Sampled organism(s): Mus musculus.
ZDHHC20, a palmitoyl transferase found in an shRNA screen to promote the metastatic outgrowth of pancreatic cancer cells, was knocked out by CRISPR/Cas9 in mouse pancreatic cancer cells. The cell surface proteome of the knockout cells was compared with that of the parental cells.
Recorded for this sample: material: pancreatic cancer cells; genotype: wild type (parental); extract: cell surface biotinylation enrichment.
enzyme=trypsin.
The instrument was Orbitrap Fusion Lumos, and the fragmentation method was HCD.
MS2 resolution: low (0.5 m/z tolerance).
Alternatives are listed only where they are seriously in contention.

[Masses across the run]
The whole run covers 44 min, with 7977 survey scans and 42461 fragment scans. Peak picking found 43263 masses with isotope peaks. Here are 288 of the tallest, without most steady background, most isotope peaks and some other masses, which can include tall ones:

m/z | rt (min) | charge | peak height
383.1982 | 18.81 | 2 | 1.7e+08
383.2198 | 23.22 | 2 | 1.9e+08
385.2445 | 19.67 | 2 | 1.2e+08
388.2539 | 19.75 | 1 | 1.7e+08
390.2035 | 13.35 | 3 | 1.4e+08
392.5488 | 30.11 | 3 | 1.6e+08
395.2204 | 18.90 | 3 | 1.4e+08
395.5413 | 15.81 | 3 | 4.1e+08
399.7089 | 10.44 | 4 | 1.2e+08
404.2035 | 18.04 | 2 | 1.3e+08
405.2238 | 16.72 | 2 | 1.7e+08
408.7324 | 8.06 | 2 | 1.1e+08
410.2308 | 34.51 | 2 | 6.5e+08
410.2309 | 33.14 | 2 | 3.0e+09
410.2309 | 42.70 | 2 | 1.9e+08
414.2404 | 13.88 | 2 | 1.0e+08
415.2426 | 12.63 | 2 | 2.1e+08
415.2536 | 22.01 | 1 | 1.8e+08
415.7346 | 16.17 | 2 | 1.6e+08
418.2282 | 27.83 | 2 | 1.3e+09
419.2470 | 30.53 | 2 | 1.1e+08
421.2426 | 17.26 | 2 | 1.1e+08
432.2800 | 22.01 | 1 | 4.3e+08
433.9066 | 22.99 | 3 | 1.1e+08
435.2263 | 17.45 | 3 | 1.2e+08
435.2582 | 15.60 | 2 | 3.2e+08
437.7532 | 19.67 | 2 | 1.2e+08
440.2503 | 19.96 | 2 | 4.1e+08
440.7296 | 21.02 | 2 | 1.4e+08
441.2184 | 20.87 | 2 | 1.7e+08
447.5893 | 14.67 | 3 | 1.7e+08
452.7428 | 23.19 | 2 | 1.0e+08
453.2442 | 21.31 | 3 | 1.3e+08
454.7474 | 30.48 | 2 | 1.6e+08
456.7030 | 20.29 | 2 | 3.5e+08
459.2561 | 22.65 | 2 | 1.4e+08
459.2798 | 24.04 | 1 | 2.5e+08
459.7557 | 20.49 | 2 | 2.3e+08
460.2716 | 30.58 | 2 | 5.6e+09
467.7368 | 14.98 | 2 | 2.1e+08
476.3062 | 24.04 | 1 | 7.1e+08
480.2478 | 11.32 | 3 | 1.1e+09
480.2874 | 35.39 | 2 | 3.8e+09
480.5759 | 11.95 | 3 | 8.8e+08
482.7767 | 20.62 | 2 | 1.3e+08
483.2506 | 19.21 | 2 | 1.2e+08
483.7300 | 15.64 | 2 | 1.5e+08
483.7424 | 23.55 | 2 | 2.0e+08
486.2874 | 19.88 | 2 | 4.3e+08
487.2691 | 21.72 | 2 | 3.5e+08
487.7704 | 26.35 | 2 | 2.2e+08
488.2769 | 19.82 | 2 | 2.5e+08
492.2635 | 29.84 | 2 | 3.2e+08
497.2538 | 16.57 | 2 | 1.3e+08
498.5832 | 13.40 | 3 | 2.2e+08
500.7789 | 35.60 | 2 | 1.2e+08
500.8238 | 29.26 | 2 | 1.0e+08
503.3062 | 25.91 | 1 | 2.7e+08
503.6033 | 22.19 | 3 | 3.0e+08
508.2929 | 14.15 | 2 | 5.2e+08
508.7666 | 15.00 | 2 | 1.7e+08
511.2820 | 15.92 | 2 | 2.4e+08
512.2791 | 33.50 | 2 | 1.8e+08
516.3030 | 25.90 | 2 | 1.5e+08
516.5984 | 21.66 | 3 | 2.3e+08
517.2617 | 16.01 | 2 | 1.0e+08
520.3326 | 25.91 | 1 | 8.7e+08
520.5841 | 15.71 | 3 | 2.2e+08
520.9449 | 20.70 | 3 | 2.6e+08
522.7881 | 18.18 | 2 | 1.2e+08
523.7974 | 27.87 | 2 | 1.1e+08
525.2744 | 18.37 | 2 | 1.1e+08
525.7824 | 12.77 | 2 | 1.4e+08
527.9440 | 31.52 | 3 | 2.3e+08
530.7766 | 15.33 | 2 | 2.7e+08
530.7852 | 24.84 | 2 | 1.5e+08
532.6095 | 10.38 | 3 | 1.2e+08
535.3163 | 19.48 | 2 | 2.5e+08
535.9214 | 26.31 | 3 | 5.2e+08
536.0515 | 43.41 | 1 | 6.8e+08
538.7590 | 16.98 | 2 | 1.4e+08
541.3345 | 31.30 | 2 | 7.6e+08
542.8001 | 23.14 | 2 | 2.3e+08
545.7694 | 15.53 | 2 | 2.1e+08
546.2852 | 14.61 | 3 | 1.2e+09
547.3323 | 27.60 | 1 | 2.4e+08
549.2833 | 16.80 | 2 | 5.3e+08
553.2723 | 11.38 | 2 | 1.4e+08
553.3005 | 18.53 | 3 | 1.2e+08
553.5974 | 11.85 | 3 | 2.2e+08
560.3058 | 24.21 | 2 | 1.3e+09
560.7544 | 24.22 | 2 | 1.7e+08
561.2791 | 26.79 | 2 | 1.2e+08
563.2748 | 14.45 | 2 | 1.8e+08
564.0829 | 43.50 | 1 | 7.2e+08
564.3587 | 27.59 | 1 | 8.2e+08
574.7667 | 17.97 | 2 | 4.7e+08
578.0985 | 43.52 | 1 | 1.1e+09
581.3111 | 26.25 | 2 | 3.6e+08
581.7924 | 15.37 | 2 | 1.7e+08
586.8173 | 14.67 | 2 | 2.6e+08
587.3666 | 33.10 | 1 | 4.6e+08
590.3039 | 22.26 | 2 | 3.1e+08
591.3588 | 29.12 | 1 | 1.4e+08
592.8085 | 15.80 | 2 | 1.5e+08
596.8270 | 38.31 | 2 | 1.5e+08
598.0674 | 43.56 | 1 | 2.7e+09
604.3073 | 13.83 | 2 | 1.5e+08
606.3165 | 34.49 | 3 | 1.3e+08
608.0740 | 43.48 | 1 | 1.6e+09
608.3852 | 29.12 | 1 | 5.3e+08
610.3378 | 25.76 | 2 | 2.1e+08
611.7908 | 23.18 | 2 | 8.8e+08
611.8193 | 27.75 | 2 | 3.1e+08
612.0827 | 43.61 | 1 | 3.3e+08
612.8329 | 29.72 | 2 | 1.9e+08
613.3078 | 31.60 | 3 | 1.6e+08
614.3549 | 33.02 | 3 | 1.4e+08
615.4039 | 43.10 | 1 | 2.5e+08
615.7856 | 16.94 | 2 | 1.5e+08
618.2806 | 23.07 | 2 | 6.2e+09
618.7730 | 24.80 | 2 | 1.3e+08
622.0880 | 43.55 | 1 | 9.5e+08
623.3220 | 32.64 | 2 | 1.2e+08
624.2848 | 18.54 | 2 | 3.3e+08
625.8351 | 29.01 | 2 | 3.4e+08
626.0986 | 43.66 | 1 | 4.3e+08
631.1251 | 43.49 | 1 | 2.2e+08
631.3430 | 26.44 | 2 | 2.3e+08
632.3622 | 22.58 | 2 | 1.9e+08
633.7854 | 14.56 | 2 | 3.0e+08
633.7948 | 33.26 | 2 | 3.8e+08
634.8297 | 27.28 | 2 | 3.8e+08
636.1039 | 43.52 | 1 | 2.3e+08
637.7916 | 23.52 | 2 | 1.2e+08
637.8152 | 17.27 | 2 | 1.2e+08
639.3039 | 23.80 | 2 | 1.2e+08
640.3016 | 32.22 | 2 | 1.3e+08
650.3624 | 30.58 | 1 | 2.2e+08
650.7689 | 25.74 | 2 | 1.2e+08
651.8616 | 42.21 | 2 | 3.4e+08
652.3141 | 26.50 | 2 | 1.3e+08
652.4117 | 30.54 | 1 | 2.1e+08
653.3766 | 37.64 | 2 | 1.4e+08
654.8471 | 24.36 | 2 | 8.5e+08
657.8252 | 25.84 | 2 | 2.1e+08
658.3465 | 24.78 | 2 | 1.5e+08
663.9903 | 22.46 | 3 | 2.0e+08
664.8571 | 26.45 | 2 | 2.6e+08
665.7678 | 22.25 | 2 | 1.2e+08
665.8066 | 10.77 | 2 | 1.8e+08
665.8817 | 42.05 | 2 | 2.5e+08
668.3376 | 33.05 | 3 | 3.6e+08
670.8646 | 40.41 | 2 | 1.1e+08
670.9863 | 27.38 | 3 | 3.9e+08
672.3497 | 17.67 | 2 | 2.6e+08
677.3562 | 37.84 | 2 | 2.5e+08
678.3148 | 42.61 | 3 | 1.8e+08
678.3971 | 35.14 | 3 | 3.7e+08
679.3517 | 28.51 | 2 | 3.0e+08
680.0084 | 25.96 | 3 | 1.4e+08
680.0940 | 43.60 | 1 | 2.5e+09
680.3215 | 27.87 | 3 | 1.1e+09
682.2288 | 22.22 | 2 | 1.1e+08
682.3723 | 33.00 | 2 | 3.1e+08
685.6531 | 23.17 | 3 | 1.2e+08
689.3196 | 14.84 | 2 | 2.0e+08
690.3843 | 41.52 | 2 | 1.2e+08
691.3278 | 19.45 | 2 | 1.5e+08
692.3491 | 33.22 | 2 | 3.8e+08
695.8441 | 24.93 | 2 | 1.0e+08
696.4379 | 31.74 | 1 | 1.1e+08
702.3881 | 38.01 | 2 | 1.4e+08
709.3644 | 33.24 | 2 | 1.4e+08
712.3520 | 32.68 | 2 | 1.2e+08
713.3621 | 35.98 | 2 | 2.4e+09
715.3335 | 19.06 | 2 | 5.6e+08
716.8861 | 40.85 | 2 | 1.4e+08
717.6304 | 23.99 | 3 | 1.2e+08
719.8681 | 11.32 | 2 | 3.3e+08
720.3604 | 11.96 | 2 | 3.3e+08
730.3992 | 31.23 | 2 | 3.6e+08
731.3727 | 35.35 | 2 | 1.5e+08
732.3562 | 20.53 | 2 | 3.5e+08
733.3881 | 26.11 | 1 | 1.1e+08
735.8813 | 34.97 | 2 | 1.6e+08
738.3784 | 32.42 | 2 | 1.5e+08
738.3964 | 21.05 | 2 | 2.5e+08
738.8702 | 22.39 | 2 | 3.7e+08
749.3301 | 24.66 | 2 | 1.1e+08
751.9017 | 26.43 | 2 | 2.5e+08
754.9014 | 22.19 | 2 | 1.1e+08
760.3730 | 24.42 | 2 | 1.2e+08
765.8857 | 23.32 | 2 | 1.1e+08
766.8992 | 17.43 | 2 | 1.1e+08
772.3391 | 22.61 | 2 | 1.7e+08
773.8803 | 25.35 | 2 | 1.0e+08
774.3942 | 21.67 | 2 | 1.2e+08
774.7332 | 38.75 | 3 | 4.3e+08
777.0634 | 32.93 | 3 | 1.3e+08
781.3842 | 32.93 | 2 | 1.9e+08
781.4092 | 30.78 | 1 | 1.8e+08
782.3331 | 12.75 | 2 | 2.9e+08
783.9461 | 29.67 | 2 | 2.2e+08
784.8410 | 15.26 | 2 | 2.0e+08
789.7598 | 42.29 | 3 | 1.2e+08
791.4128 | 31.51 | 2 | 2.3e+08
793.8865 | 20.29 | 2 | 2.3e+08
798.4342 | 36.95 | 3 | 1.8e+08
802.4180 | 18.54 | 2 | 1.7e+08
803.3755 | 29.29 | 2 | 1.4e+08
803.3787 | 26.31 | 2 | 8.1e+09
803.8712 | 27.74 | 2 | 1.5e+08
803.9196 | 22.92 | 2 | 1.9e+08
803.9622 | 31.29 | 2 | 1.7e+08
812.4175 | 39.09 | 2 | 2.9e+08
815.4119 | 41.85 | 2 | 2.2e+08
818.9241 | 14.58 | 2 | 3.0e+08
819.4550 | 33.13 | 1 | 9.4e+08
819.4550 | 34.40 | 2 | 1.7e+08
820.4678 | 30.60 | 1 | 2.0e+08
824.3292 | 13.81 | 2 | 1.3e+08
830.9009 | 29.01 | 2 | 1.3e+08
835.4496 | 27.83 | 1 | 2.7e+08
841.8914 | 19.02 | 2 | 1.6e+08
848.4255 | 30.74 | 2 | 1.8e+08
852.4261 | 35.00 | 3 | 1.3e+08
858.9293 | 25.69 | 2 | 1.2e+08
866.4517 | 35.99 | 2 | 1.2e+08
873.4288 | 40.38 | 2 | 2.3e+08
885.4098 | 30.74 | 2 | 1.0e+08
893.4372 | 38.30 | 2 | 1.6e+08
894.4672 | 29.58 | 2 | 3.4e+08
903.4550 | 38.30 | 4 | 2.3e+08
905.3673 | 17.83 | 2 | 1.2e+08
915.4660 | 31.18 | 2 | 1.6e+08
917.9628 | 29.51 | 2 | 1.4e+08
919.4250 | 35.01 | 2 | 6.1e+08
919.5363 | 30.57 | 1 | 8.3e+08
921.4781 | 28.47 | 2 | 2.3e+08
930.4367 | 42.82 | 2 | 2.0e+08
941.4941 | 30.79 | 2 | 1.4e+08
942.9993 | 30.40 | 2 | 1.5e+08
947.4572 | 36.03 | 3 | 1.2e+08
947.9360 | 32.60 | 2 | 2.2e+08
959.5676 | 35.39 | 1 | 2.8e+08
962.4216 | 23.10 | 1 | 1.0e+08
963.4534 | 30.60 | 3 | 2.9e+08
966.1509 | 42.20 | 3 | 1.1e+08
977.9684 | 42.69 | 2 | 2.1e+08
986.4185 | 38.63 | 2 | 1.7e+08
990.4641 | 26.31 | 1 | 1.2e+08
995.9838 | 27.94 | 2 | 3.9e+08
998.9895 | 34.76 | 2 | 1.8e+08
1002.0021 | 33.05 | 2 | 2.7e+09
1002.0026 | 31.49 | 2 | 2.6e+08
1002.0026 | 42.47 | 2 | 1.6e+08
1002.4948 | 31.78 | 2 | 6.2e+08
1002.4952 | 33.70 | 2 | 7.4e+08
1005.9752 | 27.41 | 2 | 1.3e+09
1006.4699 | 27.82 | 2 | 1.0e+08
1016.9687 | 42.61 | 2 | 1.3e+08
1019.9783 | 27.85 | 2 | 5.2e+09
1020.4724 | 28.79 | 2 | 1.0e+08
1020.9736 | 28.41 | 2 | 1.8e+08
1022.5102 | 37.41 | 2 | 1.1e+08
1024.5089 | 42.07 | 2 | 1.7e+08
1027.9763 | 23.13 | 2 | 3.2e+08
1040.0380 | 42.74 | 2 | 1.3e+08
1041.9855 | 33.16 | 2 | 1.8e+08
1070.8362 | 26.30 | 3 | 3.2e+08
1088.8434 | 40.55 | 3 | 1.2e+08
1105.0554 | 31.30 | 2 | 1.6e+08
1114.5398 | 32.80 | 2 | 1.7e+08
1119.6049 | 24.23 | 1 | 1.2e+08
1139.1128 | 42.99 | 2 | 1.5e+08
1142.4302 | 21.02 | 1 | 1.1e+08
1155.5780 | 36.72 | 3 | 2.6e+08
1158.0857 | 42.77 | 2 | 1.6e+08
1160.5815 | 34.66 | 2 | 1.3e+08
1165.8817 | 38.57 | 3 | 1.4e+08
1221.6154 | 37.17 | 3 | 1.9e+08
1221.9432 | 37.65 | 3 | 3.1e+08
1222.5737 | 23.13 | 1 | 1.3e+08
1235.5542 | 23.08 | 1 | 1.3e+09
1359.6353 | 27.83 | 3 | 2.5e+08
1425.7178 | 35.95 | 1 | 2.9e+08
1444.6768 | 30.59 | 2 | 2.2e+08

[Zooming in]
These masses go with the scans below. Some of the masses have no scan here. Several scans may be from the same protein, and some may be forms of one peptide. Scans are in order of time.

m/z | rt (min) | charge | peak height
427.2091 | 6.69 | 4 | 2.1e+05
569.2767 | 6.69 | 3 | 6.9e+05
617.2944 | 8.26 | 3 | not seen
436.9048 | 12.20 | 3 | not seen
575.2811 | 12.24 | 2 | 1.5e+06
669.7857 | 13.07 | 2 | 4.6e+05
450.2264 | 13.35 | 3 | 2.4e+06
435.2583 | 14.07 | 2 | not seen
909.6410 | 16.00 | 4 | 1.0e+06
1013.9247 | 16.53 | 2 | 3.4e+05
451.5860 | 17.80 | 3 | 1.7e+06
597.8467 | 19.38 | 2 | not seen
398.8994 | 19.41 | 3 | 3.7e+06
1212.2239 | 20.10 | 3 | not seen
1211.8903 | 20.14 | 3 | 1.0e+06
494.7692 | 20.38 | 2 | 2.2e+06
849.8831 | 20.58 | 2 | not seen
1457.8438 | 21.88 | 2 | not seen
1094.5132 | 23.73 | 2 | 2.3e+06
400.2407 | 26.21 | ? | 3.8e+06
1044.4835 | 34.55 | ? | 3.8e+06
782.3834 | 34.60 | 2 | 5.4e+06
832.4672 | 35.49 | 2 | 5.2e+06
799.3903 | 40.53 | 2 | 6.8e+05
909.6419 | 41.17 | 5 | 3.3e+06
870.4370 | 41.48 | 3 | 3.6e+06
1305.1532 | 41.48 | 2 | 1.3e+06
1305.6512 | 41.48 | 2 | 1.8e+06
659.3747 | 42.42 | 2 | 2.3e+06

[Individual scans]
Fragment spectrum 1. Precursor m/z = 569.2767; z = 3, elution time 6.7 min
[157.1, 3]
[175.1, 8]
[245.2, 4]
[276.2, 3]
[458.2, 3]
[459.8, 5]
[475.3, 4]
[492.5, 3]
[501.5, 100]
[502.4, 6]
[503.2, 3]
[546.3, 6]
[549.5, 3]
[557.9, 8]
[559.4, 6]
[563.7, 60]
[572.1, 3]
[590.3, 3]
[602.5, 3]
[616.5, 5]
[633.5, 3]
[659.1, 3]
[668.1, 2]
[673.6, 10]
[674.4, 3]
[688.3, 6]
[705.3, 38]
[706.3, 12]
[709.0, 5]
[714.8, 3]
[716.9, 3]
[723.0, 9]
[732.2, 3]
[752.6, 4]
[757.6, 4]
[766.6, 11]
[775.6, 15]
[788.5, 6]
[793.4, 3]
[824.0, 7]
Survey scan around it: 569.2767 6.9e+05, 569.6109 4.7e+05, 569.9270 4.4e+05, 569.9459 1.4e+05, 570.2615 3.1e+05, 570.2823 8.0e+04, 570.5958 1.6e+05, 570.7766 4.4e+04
Interpreted peaks: 175.1 is y1+ +R, 475.3 is y4+ +NVS, 546.3 is y5+ +A, 788.5 is y7+ +NQ, 501.5 is y9++ +GR, 602.5 is y11++ +SD, 775.6 is y14++ +SQM, 590.3 is b5+, 705.3 is b6+ +D, 459.8 is b8++ +GR, 616.5 is b11++ +NQA, 673.6 is b12++ +N, 157.1 is y1-H2O+, 458.2 is y4-NH3+, 688.3 is b6-NH3+, 723.0 is b13++ or y13-H2O++, 766.6 is b14++ or y14-H2O++, 706.3 is b6+ 13C
Best candidate: RSQMSDGRNQANVSR 99%

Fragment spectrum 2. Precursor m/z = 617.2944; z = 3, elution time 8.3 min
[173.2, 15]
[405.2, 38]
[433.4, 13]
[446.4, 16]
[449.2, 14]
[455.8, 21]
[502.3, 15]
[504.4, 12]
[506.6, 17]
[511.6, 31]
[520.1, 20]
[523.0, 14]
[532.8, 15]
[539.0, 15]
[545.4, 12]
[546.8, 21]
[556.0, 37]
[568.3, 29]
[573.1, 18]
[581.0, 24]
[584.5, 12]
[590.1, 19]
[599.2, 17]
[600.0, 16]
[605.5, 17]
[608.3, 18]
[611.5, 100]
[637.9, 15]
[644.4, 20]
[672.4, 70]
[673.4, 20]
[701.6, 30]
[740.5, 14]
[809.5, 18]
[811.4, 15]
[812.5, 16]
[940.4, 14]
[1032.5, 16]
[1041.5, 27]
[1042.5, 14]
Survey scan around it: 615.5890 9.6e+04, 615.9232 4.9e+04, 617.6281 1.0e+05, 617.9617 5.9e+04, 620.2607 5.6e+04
Interpreted peaks: 449.2 is y4+, 740.5 is y6+ +YQ, 811.4 is y7+ +A, 940.4 is y8+ +E, 1041.5 is y9+ +T, 590.1 is y10++ +H, 502.3 is b4+, 573.1 is b5+ +A, 672.4 is b6+ +V, 809.5 is b7+ +H, 405.2 is b7++, 455.8 is b8++ +T, 556.0 is b10++ +EA, 701.6 is b12++ +YQ, 581.0 is y10-H2O++, 511.6 is b9-H2O++, 546.8 is b10-H2O++, 644.4 is a6+, 611.5 is precursor-H2O+++, 673.4 is b6+ 13C, 1042.5 is y9+ 13C
Best candidate: ERESAVHTEAYQNTSK 99%

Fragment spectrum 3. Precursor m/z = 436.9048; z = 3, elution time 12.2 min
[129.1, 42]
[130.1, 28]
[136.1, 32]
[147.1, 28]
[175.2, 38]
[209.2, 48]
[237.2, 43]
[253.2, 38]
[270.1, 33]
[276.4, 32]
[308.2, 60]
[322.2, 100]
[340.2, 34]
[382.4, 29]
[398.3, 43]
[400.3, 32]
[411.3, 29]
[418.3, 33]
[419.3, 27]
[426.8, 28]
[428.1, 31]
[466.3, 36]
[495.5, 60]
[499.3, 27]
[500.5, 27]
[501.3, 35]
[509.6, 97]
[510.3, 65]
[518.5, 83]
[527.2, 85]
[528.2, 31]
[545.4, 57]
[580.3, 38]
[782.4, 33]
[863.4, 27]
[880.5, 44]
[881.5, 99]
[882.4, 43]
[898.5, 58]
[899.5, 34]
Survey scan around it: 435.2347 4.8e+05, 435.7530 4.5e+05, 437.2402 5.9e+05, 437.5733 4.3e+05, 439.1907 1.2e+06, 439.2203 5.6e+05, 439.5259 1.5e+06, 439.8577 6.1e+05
Interpreted peaks: 411.3 is y4+, 510.3 is y5+ +V, 782.4 is y8+ +NGT, 270.1 is b2+ +LR, 398.3 is b3+ +Q, 527.2 is b4+ +E, 400.3 is b7++ +NGT, 898.5 is b8+ +V, 518.5 is b9++ +H, 499.3 is a4+, 528.2 is b4+ 13C, 899.5 is b8+ 13C
Best candidate: LRQENGTVHAIA 70%; or other 30%

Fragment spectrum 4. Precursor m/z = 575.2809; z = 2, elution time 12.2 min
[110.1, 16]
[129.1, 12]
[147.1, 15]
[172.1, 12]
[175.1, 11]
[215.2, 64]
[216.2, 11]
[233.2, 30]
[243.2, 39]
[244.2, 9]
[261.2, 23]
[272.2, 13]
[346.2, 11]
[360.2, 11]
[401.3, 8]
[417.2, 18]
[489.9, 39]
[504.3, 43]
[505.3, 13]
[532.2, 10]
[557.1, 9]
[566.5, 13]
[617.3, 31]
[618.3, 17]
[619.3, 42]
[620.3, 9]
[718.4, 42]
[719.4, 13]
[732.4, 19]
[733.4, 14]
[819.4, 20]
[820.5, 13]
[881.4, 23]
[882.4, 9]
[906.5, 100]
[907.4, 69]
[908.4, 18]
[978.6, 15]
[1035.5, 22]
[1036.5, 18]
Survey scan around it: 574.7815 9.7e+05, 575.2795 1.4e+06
Interpreted peaks: 147.1 is y1+ +K, 346.2 is y3+ +AQ, 532.2 is y5+ +AD, 619.3 is y6+ +S, 718.4 is y7+ +V, 881.4 is y8+ +Y, 978.6 is y9+ +P, 489.9 is y9++, 172.1 is b2+ +GN, 618.3 is b6+, 129.1 is y1-H2O+, 566.5 is precursor-H2O++, 620.3 is y6+ 13C, 719.4 is y7+ 13C, 882.4 is y8+ 13C
Best candidate: GNPYVSADAQK 99%

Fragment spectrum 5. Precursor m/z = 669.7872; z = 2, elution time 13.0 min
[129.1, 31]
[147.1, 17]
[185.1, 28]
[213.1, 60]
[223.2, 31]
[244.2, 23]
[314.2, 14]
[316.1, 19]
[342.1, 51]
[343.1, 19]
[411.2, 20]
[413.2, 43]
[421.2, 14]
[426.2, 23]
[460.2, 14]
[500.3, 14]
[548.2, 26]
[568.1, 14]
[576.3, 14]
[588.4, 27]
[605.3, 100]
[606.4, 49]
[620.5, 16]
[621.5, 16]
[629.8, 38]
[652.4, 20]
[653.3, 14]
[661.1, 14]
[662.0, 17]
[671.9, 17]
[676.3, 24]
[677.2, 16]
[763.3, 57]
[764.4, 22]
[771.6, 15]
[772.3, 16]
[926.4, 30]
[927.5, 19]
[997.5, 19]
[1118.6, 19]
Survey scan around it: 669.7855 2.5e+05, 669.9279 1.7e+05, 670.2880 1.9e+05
Interpreted peaks: 147.1 is y1+ +K, 421.2 is y4+ +CGN, 605.3 is y6+ +PS, 676.3 is y7+ +A, 763.3 is y8+ +S, 926.4 is y9+ +Y, 997.5 is y10+ +A, 621.5 is y12++ +DE, 213.1 is b2+ +PD, 342.1 is b3+ +E, 413.2 is b4+ +A, 576.3 is b5+ +Y, 129.1 is y1-H2O+, 244.2 is y2-NH3+, 185.1 is a2+, 314.2 is a3+, 548.2 is a5+, 661.1 is precursor-H2O++, 606.4 is y6+ 13C, 764.4 is y8+ 13C, 927.5 is y9+ 13C
Best candidate: PDEAYSAPSCGNK 99%

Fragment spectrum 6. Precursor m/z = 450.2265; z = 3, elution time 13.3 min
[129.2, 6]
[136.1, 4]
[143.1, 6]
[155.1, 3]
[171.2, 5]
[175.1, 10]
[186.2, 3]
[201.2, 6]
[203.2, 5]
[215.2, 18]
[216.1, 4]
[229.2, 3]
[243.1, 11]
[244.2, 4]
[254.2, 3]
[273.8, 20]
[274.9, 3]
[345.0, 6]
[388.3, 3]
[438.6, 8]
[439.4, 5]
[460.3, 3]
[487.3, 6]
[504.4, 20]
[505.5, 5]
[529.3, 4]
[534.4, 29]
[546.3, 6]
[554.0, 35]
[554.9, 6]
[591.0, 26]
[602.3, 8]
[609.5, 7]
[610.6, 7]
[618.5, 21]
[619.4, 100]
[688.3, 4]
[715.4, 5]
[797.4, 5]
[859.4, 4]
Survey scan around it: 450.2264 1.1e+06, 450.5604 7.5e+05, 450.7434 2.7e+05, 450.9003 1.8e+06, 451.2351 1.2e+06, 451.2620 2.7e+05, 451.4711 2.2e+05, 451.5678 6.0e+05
Interpreted peaks: 175.1 is y1+ +R, 388.3 is y3+ +GR, 546.3 is y5+ +GT, 273.8 is y5++, 504.4 is y9++, 554.0 is y10++ +V, 618.5 is y11++ +E, 243.1 is b2+ +IE, 688.3 is b6+, 529.3 is y5-NH3+, 215.2 is a2+
Best candidate: IEVMNTDGTGRR 99%

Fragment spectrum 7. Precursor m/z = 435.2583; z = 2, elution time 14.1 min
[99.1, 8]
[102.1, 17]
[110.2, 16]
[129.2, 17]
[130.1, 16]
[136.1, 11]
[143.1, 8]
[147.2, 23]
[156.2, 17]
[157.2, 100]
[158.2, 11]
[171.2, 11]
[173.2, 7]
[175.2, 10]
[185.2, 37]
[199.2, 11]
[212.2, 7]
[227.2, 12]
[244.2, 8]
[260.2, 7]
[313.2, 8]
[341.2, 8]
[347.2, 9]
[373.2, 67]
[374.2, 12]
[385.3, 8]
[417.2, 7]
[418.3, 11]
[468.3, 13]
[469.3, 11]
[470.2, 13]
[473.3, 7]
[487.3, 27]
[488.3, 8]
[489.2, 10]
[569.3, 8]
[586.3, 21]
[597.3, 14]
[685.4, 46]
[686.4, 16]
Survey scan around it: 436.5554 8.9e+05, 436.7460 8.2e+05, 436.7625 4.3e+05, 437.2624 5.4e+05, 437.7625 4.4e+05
Interpreted peaks: 147.2 is y1+ +K, 373.2 is y3+ +PE, 487.3 is y4+ +N, 244.2 is y4++, 586.3 is y5+ +V, 685.4 is y6+ +V, 185.2 is b2+ +AI, 129.2 is y1-H2O+, 470.2 is y4-NH3+, 569.3 is y5-NH3+, 157.2 is a2+, 374.2 is y3+ 13C, 488.3 is y4+ 13C, 686.4 is y6+ 13C
Best candidate: AIVVNPEK 99%

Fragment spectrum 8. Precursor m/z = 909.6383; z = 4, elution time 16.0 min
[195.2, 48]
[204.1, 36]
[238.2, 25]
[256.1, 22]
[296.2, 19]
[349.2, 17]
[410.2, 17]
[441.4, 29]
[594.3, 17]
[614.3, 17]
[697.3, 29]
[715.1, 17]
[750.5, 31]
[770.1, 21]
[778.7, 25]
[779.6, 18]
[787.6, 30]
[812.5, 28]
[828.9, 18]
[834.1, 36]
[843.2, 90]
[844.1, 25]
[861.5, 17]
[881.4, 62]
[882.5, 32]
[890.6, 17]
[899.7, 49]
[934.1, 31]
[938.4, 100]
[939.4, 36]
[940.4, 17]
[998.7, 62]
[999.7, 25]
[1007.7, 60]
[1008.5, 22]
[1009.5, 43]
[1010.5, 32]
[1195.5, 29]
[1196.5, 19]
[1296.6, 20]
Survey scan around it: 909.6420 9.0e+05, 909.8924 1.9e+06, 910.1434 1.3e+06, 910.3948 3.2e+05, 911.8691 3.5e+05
Interpreted peaks: 349.2 is y3+ +SDK, 594.3 is y6+ +SSA, 697.3 is y7+ +C, 881.4 is y9+ +PS, 441.4 is y9++, 938.4 is y10+ +G, 1009.5 is y11+ +A, 1195.5 is y13+ +GE, 1296.6 is y14+ +T, 195.2 is b2+ +GH, 296.2 is b3+ +T, 715.1 is b14++, 750.5 is b15++ +A, 843.2 is b17++ +GQ, 899.7 is b18++ +I, 1007.7 is b20++ +SE, 934.1 is b19-H2O++, 882.5 is y9+ 13C, 939.4 is y10+ 13C, 1010.5 is y11+ 13C, 1196.5 is y13+ 13C
Best candidate: GHTGFSSNSEHGTEAGQISEPGTATGEAGPSCSSASDK 90%

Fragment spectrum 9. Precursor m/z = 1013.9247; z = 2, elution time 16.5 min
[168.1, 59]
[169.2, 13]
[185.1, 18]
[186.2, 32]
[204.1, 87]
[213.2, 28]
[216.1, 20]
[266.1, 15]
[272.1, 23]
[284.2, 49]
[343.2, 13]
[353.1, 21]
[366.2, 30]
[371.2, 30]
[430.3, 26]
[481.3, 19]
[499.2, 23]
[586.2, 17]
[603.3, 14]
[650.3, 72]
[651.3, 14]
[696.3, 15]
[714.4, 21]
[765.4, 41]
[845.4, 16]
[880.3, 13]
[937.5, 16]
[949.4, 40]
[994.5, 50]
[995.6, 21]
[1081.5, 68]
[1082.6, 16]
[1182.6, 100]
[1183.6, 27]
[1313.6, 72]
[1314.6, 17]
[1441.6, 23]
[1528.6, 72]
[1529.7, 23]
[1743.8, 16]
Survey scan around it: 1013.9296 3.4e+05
Interpreted peaks: 272.1 is y2+ +PR, 343.2 is y3+ +A, 430.3 is y4+ +S, 650.3 is y6+ +GY, 765.4 is y7+ +D, 880.3 is y8+ +D, 937.5 is y9+ +G, 994.5 is y10+ +G, 1081.5 is y11+ +S, 1182.6 is y12+ +T, 1313.6 is y13+ +M, 1441.6 is y14+ +Q, 1528.6 is y15+ +S, 1743.8 is y17+ +SQ, 213.2 is b2+ +DP, 284.2 is b3+ +A, 371.2 is b4+ +S, 499.2 is b5+ +Q, 586.2 is b6+ +S, 714.4 is b7+ +Q, 845.4 is b8+ +M, 266.1 is b3-H2O+, 353.1 is b4-H2O+, 481.3 is b5-H2O+, 696.3 is b7-H2O+, 185.1 is a2+, 651.3 is y6+ 13C, 995.6 is y10+ 13C, 1082.6 is y11+ 13C, 1183.6 is y12+ 13C, 1314.6 is y13+ 13C, 1529.7 is y15+ 13C
Best candidate: DPASQSQMTSGGDDGYSAPR 99%

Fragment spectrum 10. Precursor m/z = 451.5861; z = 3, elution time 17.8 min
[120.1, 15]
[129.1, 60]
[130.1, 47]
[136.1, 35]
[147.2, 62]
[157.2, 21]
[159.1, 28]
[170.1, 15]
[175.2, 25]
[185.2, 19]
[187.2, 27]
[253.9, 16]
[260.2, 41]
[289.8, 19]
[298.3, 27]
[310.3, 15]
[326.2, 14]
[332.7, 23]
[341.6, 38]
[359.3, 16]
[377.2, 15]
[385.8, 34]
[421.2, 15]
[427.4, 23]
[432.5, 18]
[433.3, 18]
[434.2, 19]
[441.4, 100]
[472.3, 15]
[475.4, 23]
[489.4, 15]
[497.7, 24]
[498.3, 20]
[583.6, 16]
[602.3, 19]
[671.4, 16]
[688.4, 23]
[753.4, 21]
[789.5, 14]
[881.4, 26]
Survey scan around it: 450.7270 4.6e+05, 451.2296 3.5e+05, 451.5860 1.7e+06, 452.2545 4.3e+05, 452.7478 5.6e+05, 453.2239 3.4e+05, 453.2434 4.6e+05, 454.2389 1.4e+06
Interpreted peaks: 147.2 is y1+ +K, 260.2 is y2+ +L, 359.3 is y3+ +V, 472.3 is y4+ +L, 671.4 is y6+ +AQ, 298.3 is b4++, 341.6 is b5++ +S, 753.4 is b6+ +A, 377.2 is b6++, 881.4 is b7+ +Q, 441.4 is b7++, 497.7 is b8++ +L, 129.1 is y1-H2O+, 159.1 is imm(W)
Best candidate: WRHDSAQLVLK 99%

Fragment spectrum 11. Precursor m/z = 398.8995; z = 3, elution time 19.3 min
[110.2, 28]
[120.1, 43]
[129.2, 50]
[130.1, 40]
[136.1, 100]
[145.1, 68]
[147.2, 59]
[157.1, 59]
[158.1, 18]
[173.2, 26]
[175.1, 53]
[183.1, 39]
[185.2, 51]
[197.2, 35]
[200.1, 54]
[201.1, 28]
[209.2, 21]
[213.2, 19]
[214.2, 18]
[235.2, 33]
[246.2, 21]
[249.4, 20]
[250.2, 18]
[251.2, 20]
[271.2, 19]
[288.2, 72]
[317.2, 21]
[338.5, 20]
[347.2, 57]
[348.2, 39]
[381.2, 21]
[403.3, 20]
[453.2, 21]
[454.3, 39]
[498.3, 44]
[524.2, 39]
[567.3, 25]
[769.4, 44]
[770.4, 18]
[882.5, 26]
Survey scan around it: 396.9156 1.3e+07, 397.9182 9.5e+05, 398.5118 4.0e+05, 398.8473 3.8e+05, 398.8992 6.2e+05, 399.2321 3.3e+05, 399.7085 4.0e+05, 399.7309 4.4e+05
Interpreted peaks: 147.2 is y1+ +K, 246.2 is y2+ +V, 317.2 is y3+ +A, 454.3 is y4+ +H, 567.3 is y5+ +I, 769.4 is y7+ +SD, 882.5 is y8+ +L, 185.2 is b2+ +IA, 129.2 is y1-H2O+, 157.1 is a2+, 110.2 is imm(H), 770.4 is y7+ 13C
Best candidate: IAQLSDIHAVK 99%

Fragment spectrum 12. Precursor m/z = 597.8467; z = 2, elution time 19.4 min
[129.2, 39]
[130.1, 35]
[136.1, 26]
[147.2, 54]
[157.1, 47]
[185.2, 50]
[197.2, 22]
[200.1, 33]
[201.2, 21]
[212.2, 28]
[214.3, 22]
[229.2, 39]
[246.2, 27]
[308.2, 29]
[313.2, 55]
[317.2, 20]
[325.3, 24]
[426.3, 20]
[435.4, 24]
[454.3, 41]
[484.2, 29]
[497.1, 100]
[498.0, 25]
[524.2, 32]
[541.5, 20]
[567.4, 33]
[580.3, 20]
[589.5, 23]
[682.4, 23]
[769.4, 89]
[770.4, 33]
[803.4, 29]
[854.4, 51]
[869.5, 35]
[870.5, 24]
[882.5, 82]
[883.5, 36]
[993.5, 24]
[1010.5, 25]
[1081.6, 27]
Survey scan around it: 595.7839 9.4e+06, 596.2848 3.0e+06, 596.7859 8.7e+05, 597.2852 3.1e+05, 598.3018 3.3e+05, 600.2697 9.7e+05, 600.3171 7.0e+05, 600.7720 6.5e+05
The same neutral mass as scan 11, in a different charge state and at about the same time. The peaks in common include scan 11's b2+, y1+, y2+, y3+, y4+, y5+, y7+ and y8+.
Interpreted peaks: 147.2 is y1+ +K, 246.2 is y2+ +V, 317.2 is y3+ +A, 454.3 is y4+ +H, 567.4 is y5+ +I, 682.4 is y6+ +D, 769.4 is y7+ +S, 882.5 is y8+ +L, 1010.5 is y9+ +Q, 1081.6 is y10+ +A, 541.5 is y10++, 185.2 is b2+ +IA, 313.2 is b3+ +Q, 426.3 is b4+ +L, 129.2 is y1-H2O+, 229.2 is y2-NH3+, 993.5 is y9-NH3+, 157.1 is a2+, 770.4 is y7+ 13C, 883.5 is y8+ 13C
Best candidate: IAQLSDIHAVK 99%

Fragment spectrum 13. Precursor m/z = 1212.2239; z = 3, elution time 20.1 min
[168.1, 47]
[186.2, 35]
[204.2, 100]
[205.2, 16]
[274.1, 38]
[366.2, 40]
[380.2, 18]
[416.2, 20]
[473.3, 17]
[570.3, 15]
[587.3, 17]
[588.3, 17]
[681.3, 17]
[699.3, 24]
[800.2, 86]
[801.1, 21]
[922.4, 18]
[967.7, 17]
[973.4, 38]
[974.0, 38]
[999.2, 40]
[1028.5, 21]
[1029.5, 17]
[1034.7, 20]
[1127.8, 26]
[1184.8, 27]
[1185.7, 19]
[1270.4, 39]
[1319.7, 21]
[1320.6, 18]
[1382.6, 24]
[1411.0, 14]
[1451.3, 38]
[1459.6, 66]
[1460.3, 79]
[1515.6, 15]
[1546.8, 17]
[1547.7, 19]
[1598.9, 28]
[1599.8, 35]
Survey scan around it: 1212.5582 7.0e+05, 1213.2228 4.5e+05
Interpreted peaks: 587.3 is y6+, 1028.5 is y10+, 1598.9 is y15+, 800.2 is y15++, 999.2 is y19++, 1034.7 is y20++ +A, 1127.8 is y22++ +GE, 1270.4 is y25++ +GLN(+0.98), 1382.6 is y27++ +PQ, 1411.0 is y28++ +G, 1459.6 is y29++ +P, 973.4 is y29+++, 416.2 is y4+ or b5+, 473.3 is y5+ or b6+, 570.3 is b7-H2O+ or y6-NH3+, 699.3 is b8-H2O+ or y7-NH3+, 922.4 is y27+++ or y17++, 1029.5 is y10+ 13C, 1599.8 is y15+ 13C
Best candidate: SGIGTGDEPGPQGLN(+0.98)GEAGPEDPSRETPSQENGPTAK 50%; or SGIGTGDEPGPQGLNGEAGPEDPSRETPSQENGPTAK selected as M+1 15%; or SGIGTGDEPGPQGLNGEAGPEDPSRETPSQ(+0.98)ENGPTAK 15%; or other 20%

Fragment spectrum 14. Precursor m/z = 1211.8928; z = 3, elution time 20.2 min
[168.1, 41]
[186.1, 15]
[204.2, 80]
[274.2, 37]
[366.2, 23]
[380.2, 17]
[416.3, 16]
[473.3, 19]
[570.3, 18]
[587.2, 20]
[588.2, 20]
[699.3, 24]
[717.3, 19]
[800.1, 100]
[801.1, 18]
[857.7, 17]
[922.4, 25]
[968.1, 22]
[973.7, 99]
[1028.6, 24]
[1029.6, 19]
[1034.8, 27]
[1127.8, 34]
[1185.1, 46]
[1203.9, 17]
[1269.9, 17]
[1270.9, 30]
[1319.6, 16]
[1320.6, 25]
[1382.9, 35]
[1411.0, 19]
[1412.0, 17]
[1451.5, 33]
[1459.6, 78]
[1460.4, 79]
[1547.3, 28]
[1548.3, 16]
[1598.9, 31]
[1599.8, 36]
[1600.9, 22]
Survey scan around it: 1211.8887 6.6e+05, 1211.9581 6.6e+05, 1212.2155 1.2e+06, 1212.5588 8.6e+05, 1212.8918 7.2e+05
Interpreted peaks: 587.2 is y6+, 1028.6 is y10+, 1598.9 is y15+, 800.1 is y15++, 857.7 is y16++ +D, 1034.8 is y20++, 1127.8 is y22++ +GE, 1269.9 is y25++ +GLN, 1411.0 is y28++ +GPQ, 588.2 is b7+, 717.3 is b8+ +E, 416.3 is y4+ or b5+, 473.3 is y5+ or b6+, 570.3 is b7-H2O+ or y6-NH3+, 699.3 is y7-NH3+ or b8-H2O+, 1459.6 is b30++ or y29++, 1029.6 is y10+ 13C, 1599.8 is y15+ 13C
Best candidate: SGIGTGDEPGPQGLNGEAGPEDPSRETPSQENGPTAK 90%

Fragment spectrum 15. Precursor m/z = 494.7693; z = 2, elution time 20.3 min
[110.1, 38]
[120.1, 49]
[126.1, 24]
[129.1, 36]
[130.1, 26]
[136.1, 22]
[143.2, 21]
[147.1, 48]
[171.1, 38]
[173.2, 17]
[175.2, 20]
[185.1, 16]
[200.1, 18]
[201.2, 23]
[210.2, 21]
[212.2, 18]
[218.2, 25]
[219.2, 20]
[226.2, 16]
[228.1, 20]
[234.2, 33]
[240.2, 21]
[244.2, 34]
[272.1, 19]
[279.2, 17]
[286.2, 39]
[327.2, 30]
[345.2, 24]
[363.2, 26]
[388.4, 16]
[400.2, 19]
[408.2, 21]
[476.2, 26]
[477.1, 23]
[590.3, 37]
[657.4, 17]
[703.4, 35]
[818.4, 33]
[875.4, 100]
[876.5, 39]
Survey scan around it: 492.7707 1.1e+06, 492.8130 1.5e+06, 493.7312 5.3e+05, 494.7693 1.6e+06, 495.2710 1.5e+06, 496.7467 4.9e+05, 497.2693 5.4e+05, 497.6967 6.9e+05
Interpreted peaks: 147.1 is y1+ +K, 234.2 is y2+ +S, 363.2 is y3+ +E, 476.2 is y4+ +I, 590.3 is y5+ +N, 703.4 is y6+ +L, 818.4 is y7+ +D, 875.4 is y8+ +G, 171.1 is b2+ +LG, 286.2 is b3+ +D, 129.1 is y1-H2O+, 345.2 is y3-H2O+, 143.2 is a2+, 876.5 is y8+ 13C
Best candidate: LGDLNIESK 99%

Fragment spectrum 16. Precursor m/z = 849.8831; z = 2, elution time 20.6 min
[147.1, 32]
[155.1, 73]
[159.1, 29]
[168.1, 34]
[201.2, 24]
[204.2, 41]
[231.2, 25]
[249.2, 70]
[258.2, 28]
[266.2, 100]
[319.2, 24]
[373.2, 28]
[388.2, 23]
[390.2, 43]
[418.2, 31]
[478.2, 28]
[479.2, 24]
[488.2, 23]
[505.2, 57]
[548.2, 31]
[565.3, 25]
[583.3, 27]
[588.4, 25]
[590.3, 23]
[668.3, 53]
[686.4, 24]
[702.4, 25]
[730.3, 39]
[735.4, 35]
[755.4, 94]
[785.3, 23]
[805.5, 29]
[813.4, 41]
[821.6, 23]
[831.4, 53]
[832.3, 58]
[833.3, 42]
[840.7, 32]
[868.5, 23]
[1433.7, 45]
Interpreted peaks: 147.1 is y1+ +K, 390.2 is y3+ +NE, 505.2 is y4+ +D, 668.3 is y5+ +Y, 755.4 is y6+ +S, 868.5 is y7+ +I, 1433.7 is y12+, 266.2 is b2+ +HQ, 583.3 is b5+ +STE, 730.3 is b6+ +F, 831.4 is b7+ +T, 258.2 is y2-H2O+, 373.2 is y3-NH3+, 488.2 is y4-NH3+, 249.2 is b2-NH3+, 565.3 is b5-H2O+, 813.4 is b7-H2O+, 702.4 is a6+, 840.7 is precursor-H2O++
Best candidate: HQSTEFTISYDNEK 99%

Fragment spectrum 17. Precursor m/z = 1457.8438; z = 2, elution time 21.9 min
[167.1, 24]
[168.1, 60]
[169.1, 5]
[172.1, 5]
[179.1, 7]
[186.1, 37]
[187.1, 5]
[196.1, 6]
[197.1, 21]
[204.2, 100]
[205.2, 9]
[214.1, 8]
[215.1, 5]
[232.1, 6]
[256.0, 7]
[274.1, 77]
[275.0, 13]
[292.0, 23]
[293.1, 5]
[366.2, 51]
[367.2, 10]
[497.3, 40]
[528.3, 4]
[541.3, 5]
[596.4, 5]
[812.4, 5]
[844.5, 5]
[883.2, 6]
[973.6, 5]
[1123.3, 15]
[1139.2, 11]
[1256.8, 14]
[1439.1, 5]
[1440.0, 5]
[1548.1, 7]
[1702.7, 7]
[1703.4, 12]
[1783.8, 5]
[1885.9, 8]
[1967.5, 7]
Interpreted peaks: no assignments
Best candidate: none found

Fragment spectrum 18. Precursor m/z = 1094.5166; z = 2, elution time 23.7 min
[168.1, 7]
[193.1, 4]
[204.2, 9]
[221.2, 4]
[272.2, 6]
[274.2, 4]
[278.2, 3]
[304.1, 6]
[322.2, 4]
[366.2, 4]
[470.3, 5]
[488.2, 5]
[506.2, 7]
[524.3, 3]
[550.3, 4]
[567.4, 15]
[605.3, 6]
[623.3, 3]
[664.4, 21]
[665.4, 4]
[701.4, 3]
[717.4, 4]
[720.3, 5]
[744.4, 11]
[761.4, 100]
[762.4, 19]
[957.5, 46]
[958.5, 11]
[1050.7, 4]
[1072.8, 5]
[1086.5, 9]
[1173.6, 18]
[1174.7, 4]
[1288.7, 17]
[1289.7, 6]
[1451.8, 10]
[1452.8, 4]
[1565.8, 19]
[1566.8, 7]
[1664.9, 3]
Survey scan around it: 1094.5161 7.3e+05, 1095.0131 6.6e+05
Interpreted peaks: 272.2 is y2+ +PR, 470.3 is y4+ +PT, 567.4 is y5+ +P, 664.4 is y6+ +P, 761.4 is y7+ +P, 957.5 is y9+ +PV, 1173.6 is y11+ +SE, 1288.7 is y12+ +D, 1451.8 is y13+ +Y, 1565.8 is y14+ +N, 1664.9 is y15+ +V, 221.2 is b2+ +GY, 322.2 is b3+ +T, 524.3 is b5+ +SD, 623.3 is b6+ +V, 550.3 is y5-NH3+, 744.4 is y7-NH3+, 717.4 is y13-H2O++, 204.2 is b2-NH3+, 304.1 is b3-H2O+, 506.2 is b5-H2O+, 605.3 is b6-H2O+, 720.3 is b7-NH3+, 193.1 is a2+, 665.4 is y6+ 13C, 762.4 is y7+ 13C, 958.5 is y9+ 13C, 1174.7 is y11+ 13C, 1289.7 is y12+ 13C, 1452.8 is y13+ 13C, 1566.8 is y14+ 13C
Best candidate: GYTSDVNYDSEPVPPPPTPR 99%

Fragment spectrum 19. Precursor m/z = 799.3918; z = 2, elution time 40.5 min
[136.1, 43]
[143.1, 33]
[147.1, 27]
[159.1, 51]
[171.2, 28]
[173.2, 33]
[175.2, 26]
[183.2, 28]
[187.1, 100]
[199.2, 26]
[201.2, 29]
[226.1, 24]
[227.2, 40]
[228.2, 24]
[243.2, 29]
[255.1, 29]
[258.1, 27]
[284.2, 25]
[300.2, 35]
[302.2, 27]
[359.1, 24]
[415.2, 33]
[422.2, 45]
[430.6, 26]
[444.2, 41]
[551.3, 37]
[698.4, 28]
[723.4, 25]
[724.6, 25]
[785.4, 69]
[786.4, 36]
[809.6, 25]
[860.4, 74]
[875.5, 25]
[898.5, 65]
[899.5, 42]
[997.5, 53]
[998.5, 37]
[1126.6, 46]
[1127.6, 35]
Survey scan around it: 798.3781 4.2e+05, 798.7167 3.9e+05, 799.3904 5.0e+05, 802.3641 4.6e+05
Interpreted peaks: 147.1 is y1+ +K, 422.2 is y3+ +FQ, 551.3 is y4+ +E, 698.4 is y5+ +F, 785.4 is y6+ +S, 898.5 is y7+ +L, 997.5 is y8+ +V, 1126.6 is y9+ +E, 187.1 is b2+ +GE, 302.2 is b3+ +D, 359.1 is b4+ +G, 258.1 is y2-NH3+, 284.2 is b3-H2O+, 159.1 is a2+, 444.2 is a5+, 786.4 is y6+ 13C, 899.5 is y7+ 13C, 998.5 is y8+ 13C, 1127.6 is y9+ 13C
Best candidate: GEDGLEVLSFEFQK 99%

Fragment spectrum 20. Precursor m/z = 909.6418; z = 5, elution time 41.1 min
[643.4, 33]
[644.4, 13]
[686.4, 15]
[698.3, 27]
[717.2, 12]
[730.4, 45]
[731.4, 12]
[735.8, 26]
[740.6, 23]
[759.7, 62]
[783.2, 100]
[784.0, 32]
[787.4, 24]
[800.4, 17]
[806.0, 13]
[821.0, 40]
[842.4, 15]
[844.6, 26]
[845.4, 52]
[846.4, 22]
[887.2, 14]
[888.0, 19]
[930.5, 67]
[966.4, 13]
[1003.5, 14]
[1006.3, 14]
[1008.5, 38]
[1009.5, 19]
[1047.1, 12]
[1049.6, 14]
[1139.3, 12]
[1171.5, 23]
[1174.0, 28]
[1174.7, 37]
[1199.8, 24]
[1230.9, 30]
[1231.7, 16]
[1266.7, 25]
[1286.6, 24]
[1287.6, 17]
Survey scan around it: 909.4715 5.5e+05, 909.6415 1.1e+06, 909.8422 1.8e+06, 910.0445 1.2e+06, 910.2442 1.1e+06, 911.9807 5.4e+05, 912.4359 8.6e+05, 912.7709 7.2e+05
Interpreted peaks: no assignments
Best candidate: not identified

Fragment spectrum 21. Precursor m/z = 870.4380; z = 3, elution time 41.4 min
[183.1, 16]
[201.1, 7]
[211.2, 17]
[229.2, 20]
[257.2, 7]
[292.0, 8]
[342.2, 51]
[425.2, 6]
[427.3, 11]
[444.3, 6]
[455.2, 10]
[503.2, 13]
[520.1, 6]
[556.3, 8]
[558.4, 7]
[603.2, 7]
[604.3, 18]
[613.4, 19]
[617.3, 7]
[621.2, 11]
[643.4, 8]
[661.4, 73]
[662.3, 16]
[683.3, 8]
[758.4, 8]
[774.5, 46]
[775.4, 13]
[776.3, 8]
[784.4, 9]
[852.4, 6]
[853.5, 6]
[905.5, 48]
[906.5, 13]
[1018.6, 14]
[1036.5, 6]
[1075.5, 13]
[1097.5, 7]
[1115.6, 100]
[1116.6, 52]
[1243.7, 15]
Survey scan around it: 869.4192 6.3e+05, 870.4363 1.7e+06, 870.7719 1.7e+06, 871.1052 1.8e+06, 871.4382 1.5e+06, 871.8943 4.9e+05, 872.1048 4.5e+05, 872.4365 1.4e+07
Interpreted peaks: 503.2 is y5+, 604.3 is y6+ +T, 661.4 is y7+ +G, 774.5 is y8+ +I, 905.5 is y9+ +M, 1018.6 is y10+ +L, 1115.6 is y11+ +P, 558.4 is y11++, 1243.7 is y12+ +Q, 342.2 is b3+ +LDL, 455.2 is b4+ +I, 556.3 is b5+ +T, 758.4 is b7+ +SD, 1075.5 is b10+ +MAD, 1097.5 is y11-H2O+, 613.4 is y12-H2O++, 211.2 is b2-H2O+, 201.1 is a2+, 427.3 is a4+, 229.2 is b2+ or y2-NH3+, 662.3 is y7+ 13C, 775.4 is y8+ 13C, 906.5 is y9+ 13C, 1116.6 is y11+ 13C
Best candidate: LDLITSDMADYQQPLMIGTGTVAR 99%

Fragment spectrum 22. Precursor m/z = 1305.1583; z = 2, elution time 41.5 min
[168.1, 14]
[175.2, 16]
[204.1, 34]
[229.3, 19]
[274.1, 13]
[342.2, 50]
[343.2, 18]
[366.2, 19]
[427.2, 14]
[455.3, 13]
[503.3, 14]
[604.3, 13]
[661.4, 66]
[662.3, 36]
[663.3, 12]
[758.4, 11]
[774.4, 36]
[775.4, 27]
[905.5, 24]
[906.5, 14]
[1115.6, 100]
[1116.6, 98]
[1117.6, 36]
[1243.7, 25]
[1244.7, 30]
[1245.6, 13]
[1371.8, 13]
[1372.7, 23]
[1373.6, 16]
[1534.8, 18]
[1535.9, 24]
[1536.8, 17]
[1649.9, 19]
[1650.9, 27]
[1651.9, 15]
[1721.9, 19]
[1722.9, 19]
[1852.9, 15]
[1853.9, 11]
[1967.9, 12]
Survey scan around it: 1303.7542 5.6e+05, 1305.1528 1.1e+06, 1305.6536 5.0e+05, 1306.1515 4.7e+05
The same neutral mass as scan 21, at another charge and at about the same time. Shared peaks include that scan's b7+, y5+, y6+, y7+, y8+, y9+, y11+ and y12+.
Interpreted peaks: 175.2 is y1+ +R, 503.3 is y5+, 604.3 is y6+ +T, 661.4 is y7+ +G, 774.4 is y8+ +I, 905.5 is y9+ +M, 1115.6 is y11+ +PL, 1243.7 is y12+ +Q, 1371.8 is y13+ +Q, 1534.8 is y14+ +Y, 1649.9 is y15+ +D, 229.3 is b2+ +LD, 342.2 is b3+ +L, 455.3 is b4+ +I, 758.4 is b7+ +TSD, 427.2 is a4+, 662.3 is y7+ 13C, 906.5 is y9+ 13C
Best candidate: LDLITSDMADYQQPLMIGTGTVAR 90%

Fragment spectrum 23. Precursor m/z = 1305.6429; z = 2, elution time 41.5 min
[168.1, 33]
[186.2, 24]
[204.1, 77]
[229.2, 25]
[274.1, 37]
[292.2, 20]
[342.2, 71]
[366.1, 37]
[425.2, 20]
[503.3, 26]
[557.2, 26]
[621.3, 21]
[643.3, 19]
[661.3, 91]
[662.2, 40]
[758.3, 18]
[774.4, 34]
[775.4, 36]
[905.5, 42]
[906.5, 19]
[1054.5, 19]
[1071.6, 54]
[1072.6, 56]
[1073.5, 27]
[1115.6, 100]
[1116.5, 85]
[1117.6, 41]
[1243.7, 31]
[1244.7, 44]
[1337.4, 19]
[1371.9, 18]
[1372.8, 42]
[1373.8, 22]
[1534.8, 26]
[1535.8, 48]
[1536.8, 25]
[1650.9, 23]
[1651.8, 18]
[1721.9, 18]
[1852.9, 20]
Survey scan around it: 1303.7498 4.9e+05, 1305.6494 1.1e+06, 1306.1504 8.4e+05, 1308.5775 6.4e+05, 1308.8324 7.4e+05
Interpreted peaks: 503.3 is y5+, 661.3 is y7+ +GT, 774.4 is y8+ +I, 905.5 is y9+ +M, 1115.6 is y11+ +PL, 1244.7 is y12+ +Q(+0.98), 1372.8 is y13+ +Q, 1535.8 is y14+ +Y, 1650.9 is y15+ +D, 1721.9 is y16+ +A, 1852.9 is y17+ +M, 342.2 is b3+ +LDL, 643.3 is b6+ +ITS, 758.3 is b7+ +D, 229.2 is b2+ or y2-NH3+, 662.2 is y7+ 13C, 906.5 is y9+ 13C, 1116.5 is y11+ 13C, 1373.8 is y13+ 13C, 1536.8 is y14+ 13C, 1651.8 is y15+ 13C
Best candidate: LDLITSDMADYQQ(+0.98)PLMIGTGTVAR 45%; or LDLITSDMADYQ(+0.98)QPLMIGTGTVAR 45%

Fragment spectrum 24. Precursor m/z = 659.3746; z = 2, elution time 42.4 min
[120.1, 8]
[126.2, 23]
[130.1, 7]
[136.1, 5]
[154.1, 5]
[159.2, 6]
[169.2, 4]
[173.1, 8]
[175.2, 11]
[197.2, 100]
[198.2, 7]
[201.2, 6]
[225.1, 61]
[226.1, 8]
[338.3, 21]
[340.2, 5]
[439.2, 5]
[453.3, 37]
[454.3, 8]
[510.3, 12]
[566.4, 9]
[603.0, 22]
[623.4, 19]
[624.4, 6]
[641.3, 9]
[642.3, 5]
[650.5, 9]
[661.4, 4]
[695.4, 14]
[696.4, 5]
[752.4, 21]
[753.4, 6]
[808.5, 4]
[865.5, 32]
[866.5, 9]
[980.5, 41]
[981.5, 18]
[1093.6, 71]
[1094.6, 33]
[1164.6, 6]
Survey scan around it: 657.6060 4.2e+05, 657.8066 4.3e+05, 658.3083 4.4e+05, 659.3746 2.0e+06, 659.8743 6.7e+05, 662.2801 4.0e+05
Interpreted peaks: 175.2 is y1+ +R, 980.5 is y7+, 1093.6 is y8+ +L, 225.1 is b2+ +(-17.03)-QL, 696.4 is b6+, 197.2 is a2+, 338.3 is b3+ or y2+, 650.5 is precursor-H2O++, 136.1 is imm(Y), 981.5 is y7+ 13C, 1094.6 is y8+ 13C
Best candidate: (-17.03)-QLLLNMRKYR 35%; or other 65%

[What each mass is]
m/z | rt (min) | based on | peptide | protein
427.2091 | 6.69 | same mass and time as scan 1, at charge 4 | RSQMSDGRNQANVSR | Adam9
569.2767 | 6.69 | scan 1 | RSQMSDGRNQANVSR | Adam9
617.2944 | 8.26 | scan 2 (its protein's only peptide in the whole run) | ERESAVHTEAYQNTSK | Nemf (rests on one peptide)
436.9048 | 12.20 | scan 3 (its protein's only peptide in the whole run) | LRQENGTVHAIA (uncertain) | Areg, if the peptide is right (rests on one peptide)
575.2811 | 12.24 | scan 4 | GNPYVSADAQK | Dcbld1
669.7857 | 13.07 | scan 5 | PDEAYSAPSCGNK | Adam9
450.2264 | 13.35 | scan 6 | IEVMNTDGTGRR | Lrp6
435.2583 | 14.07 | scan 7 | AIVVNPEK | Lrp6
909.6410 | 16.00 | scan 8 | GHTGFSSNSEHGTEAGQISEPGTATGEAGPSCSSASDK | Ppm1g
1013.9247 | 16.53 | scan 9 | DPASQSQMTSGGDDGYSAPR | Dcbld1
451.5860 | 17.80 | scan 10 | WRHDSAQLVLK | Adam9
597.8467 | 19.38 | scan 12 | IAQLSDIHAVK | Lrp6
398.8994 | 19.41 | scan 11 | IAQLSDIHAVK | Lrp6
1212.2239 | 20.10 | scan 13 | SGIGTGDEPGPQGLN(+0.98)GEAGPEDPSRETPSQENGPTAK (uncertain) | Ppm1g, if the peptide is right
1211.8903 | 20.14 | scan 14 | SGIGTGDEPGPQGLNGEAGPEDPSRETPSQENGPTAK | Ppm1g
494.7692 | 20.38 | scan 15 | LGDLNIESK | Dcbld1
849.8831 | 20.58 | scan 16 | HQSTEFTISYDNEK | Dcbld1
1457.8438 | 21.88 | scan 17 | unlabelled | -
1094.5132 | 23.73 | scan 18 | GYTSDVNYDSEPVPPPPTPR | Lrp6
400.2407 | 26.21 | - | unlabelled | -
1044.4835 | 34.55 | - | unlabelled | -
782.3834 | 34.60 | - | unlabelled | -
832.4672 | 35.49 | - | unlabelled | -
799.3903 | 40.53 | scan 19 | GEDGLEVLSFEFQK | Atp13a1
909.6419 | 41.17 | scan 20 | unlabelled | -
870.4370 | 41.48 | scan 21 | LDLITSDMADYQQPLMIGTGTVAR | Dcbld1
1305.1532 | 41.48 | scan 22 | LDLITSDMADYQQPLMIGTGTVAR | Dcbld1
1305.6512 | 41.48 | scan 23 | LDLITSDMADYQQ(+0.98)PLMIGTGTVAR (site uncertain) | Dcbld1
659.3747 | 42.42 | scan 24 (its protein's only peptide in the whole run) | (-17.03)-QLLLNMRKYR (only a guess) | Ptpn2, if the peptide is right (rests on one peptide)

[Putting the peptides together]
- Scans 1, 5 and 10: 3 peptides of Disintegrin and metalloproteinase domain-containing protein 9 (Adam9, Q61072). These scans cover residues 296-306, 408-420 and 731-745 of its 845 residues.
- Scans 4, 9, 15, 16, 21, 22 and 23: 5 peptides of Discoidin, CUB and LCCL domain-containing protein 1 (Dcbld1, Q9D4J3). These scans cover residues 75-83, 279-289, 303-316, 322-345 and 469-488 of its 503 residues.
- Scans 6, 7, 11, 12 and 18: 4 peptides of Low-density lipoprotein receptor-related protein 6 (Lrp6, O88572). These scans cover residues 514-525, 1061-1068, 1185-1195 and 1555-1574 of its 1613 residues.
- Scans 8 and 14: 2 peptides of Protein phosphatase 1G (Ppm1g, Q61074). These scans cover residues 173-247 of its 542 residues. Scan 13 may belong here too.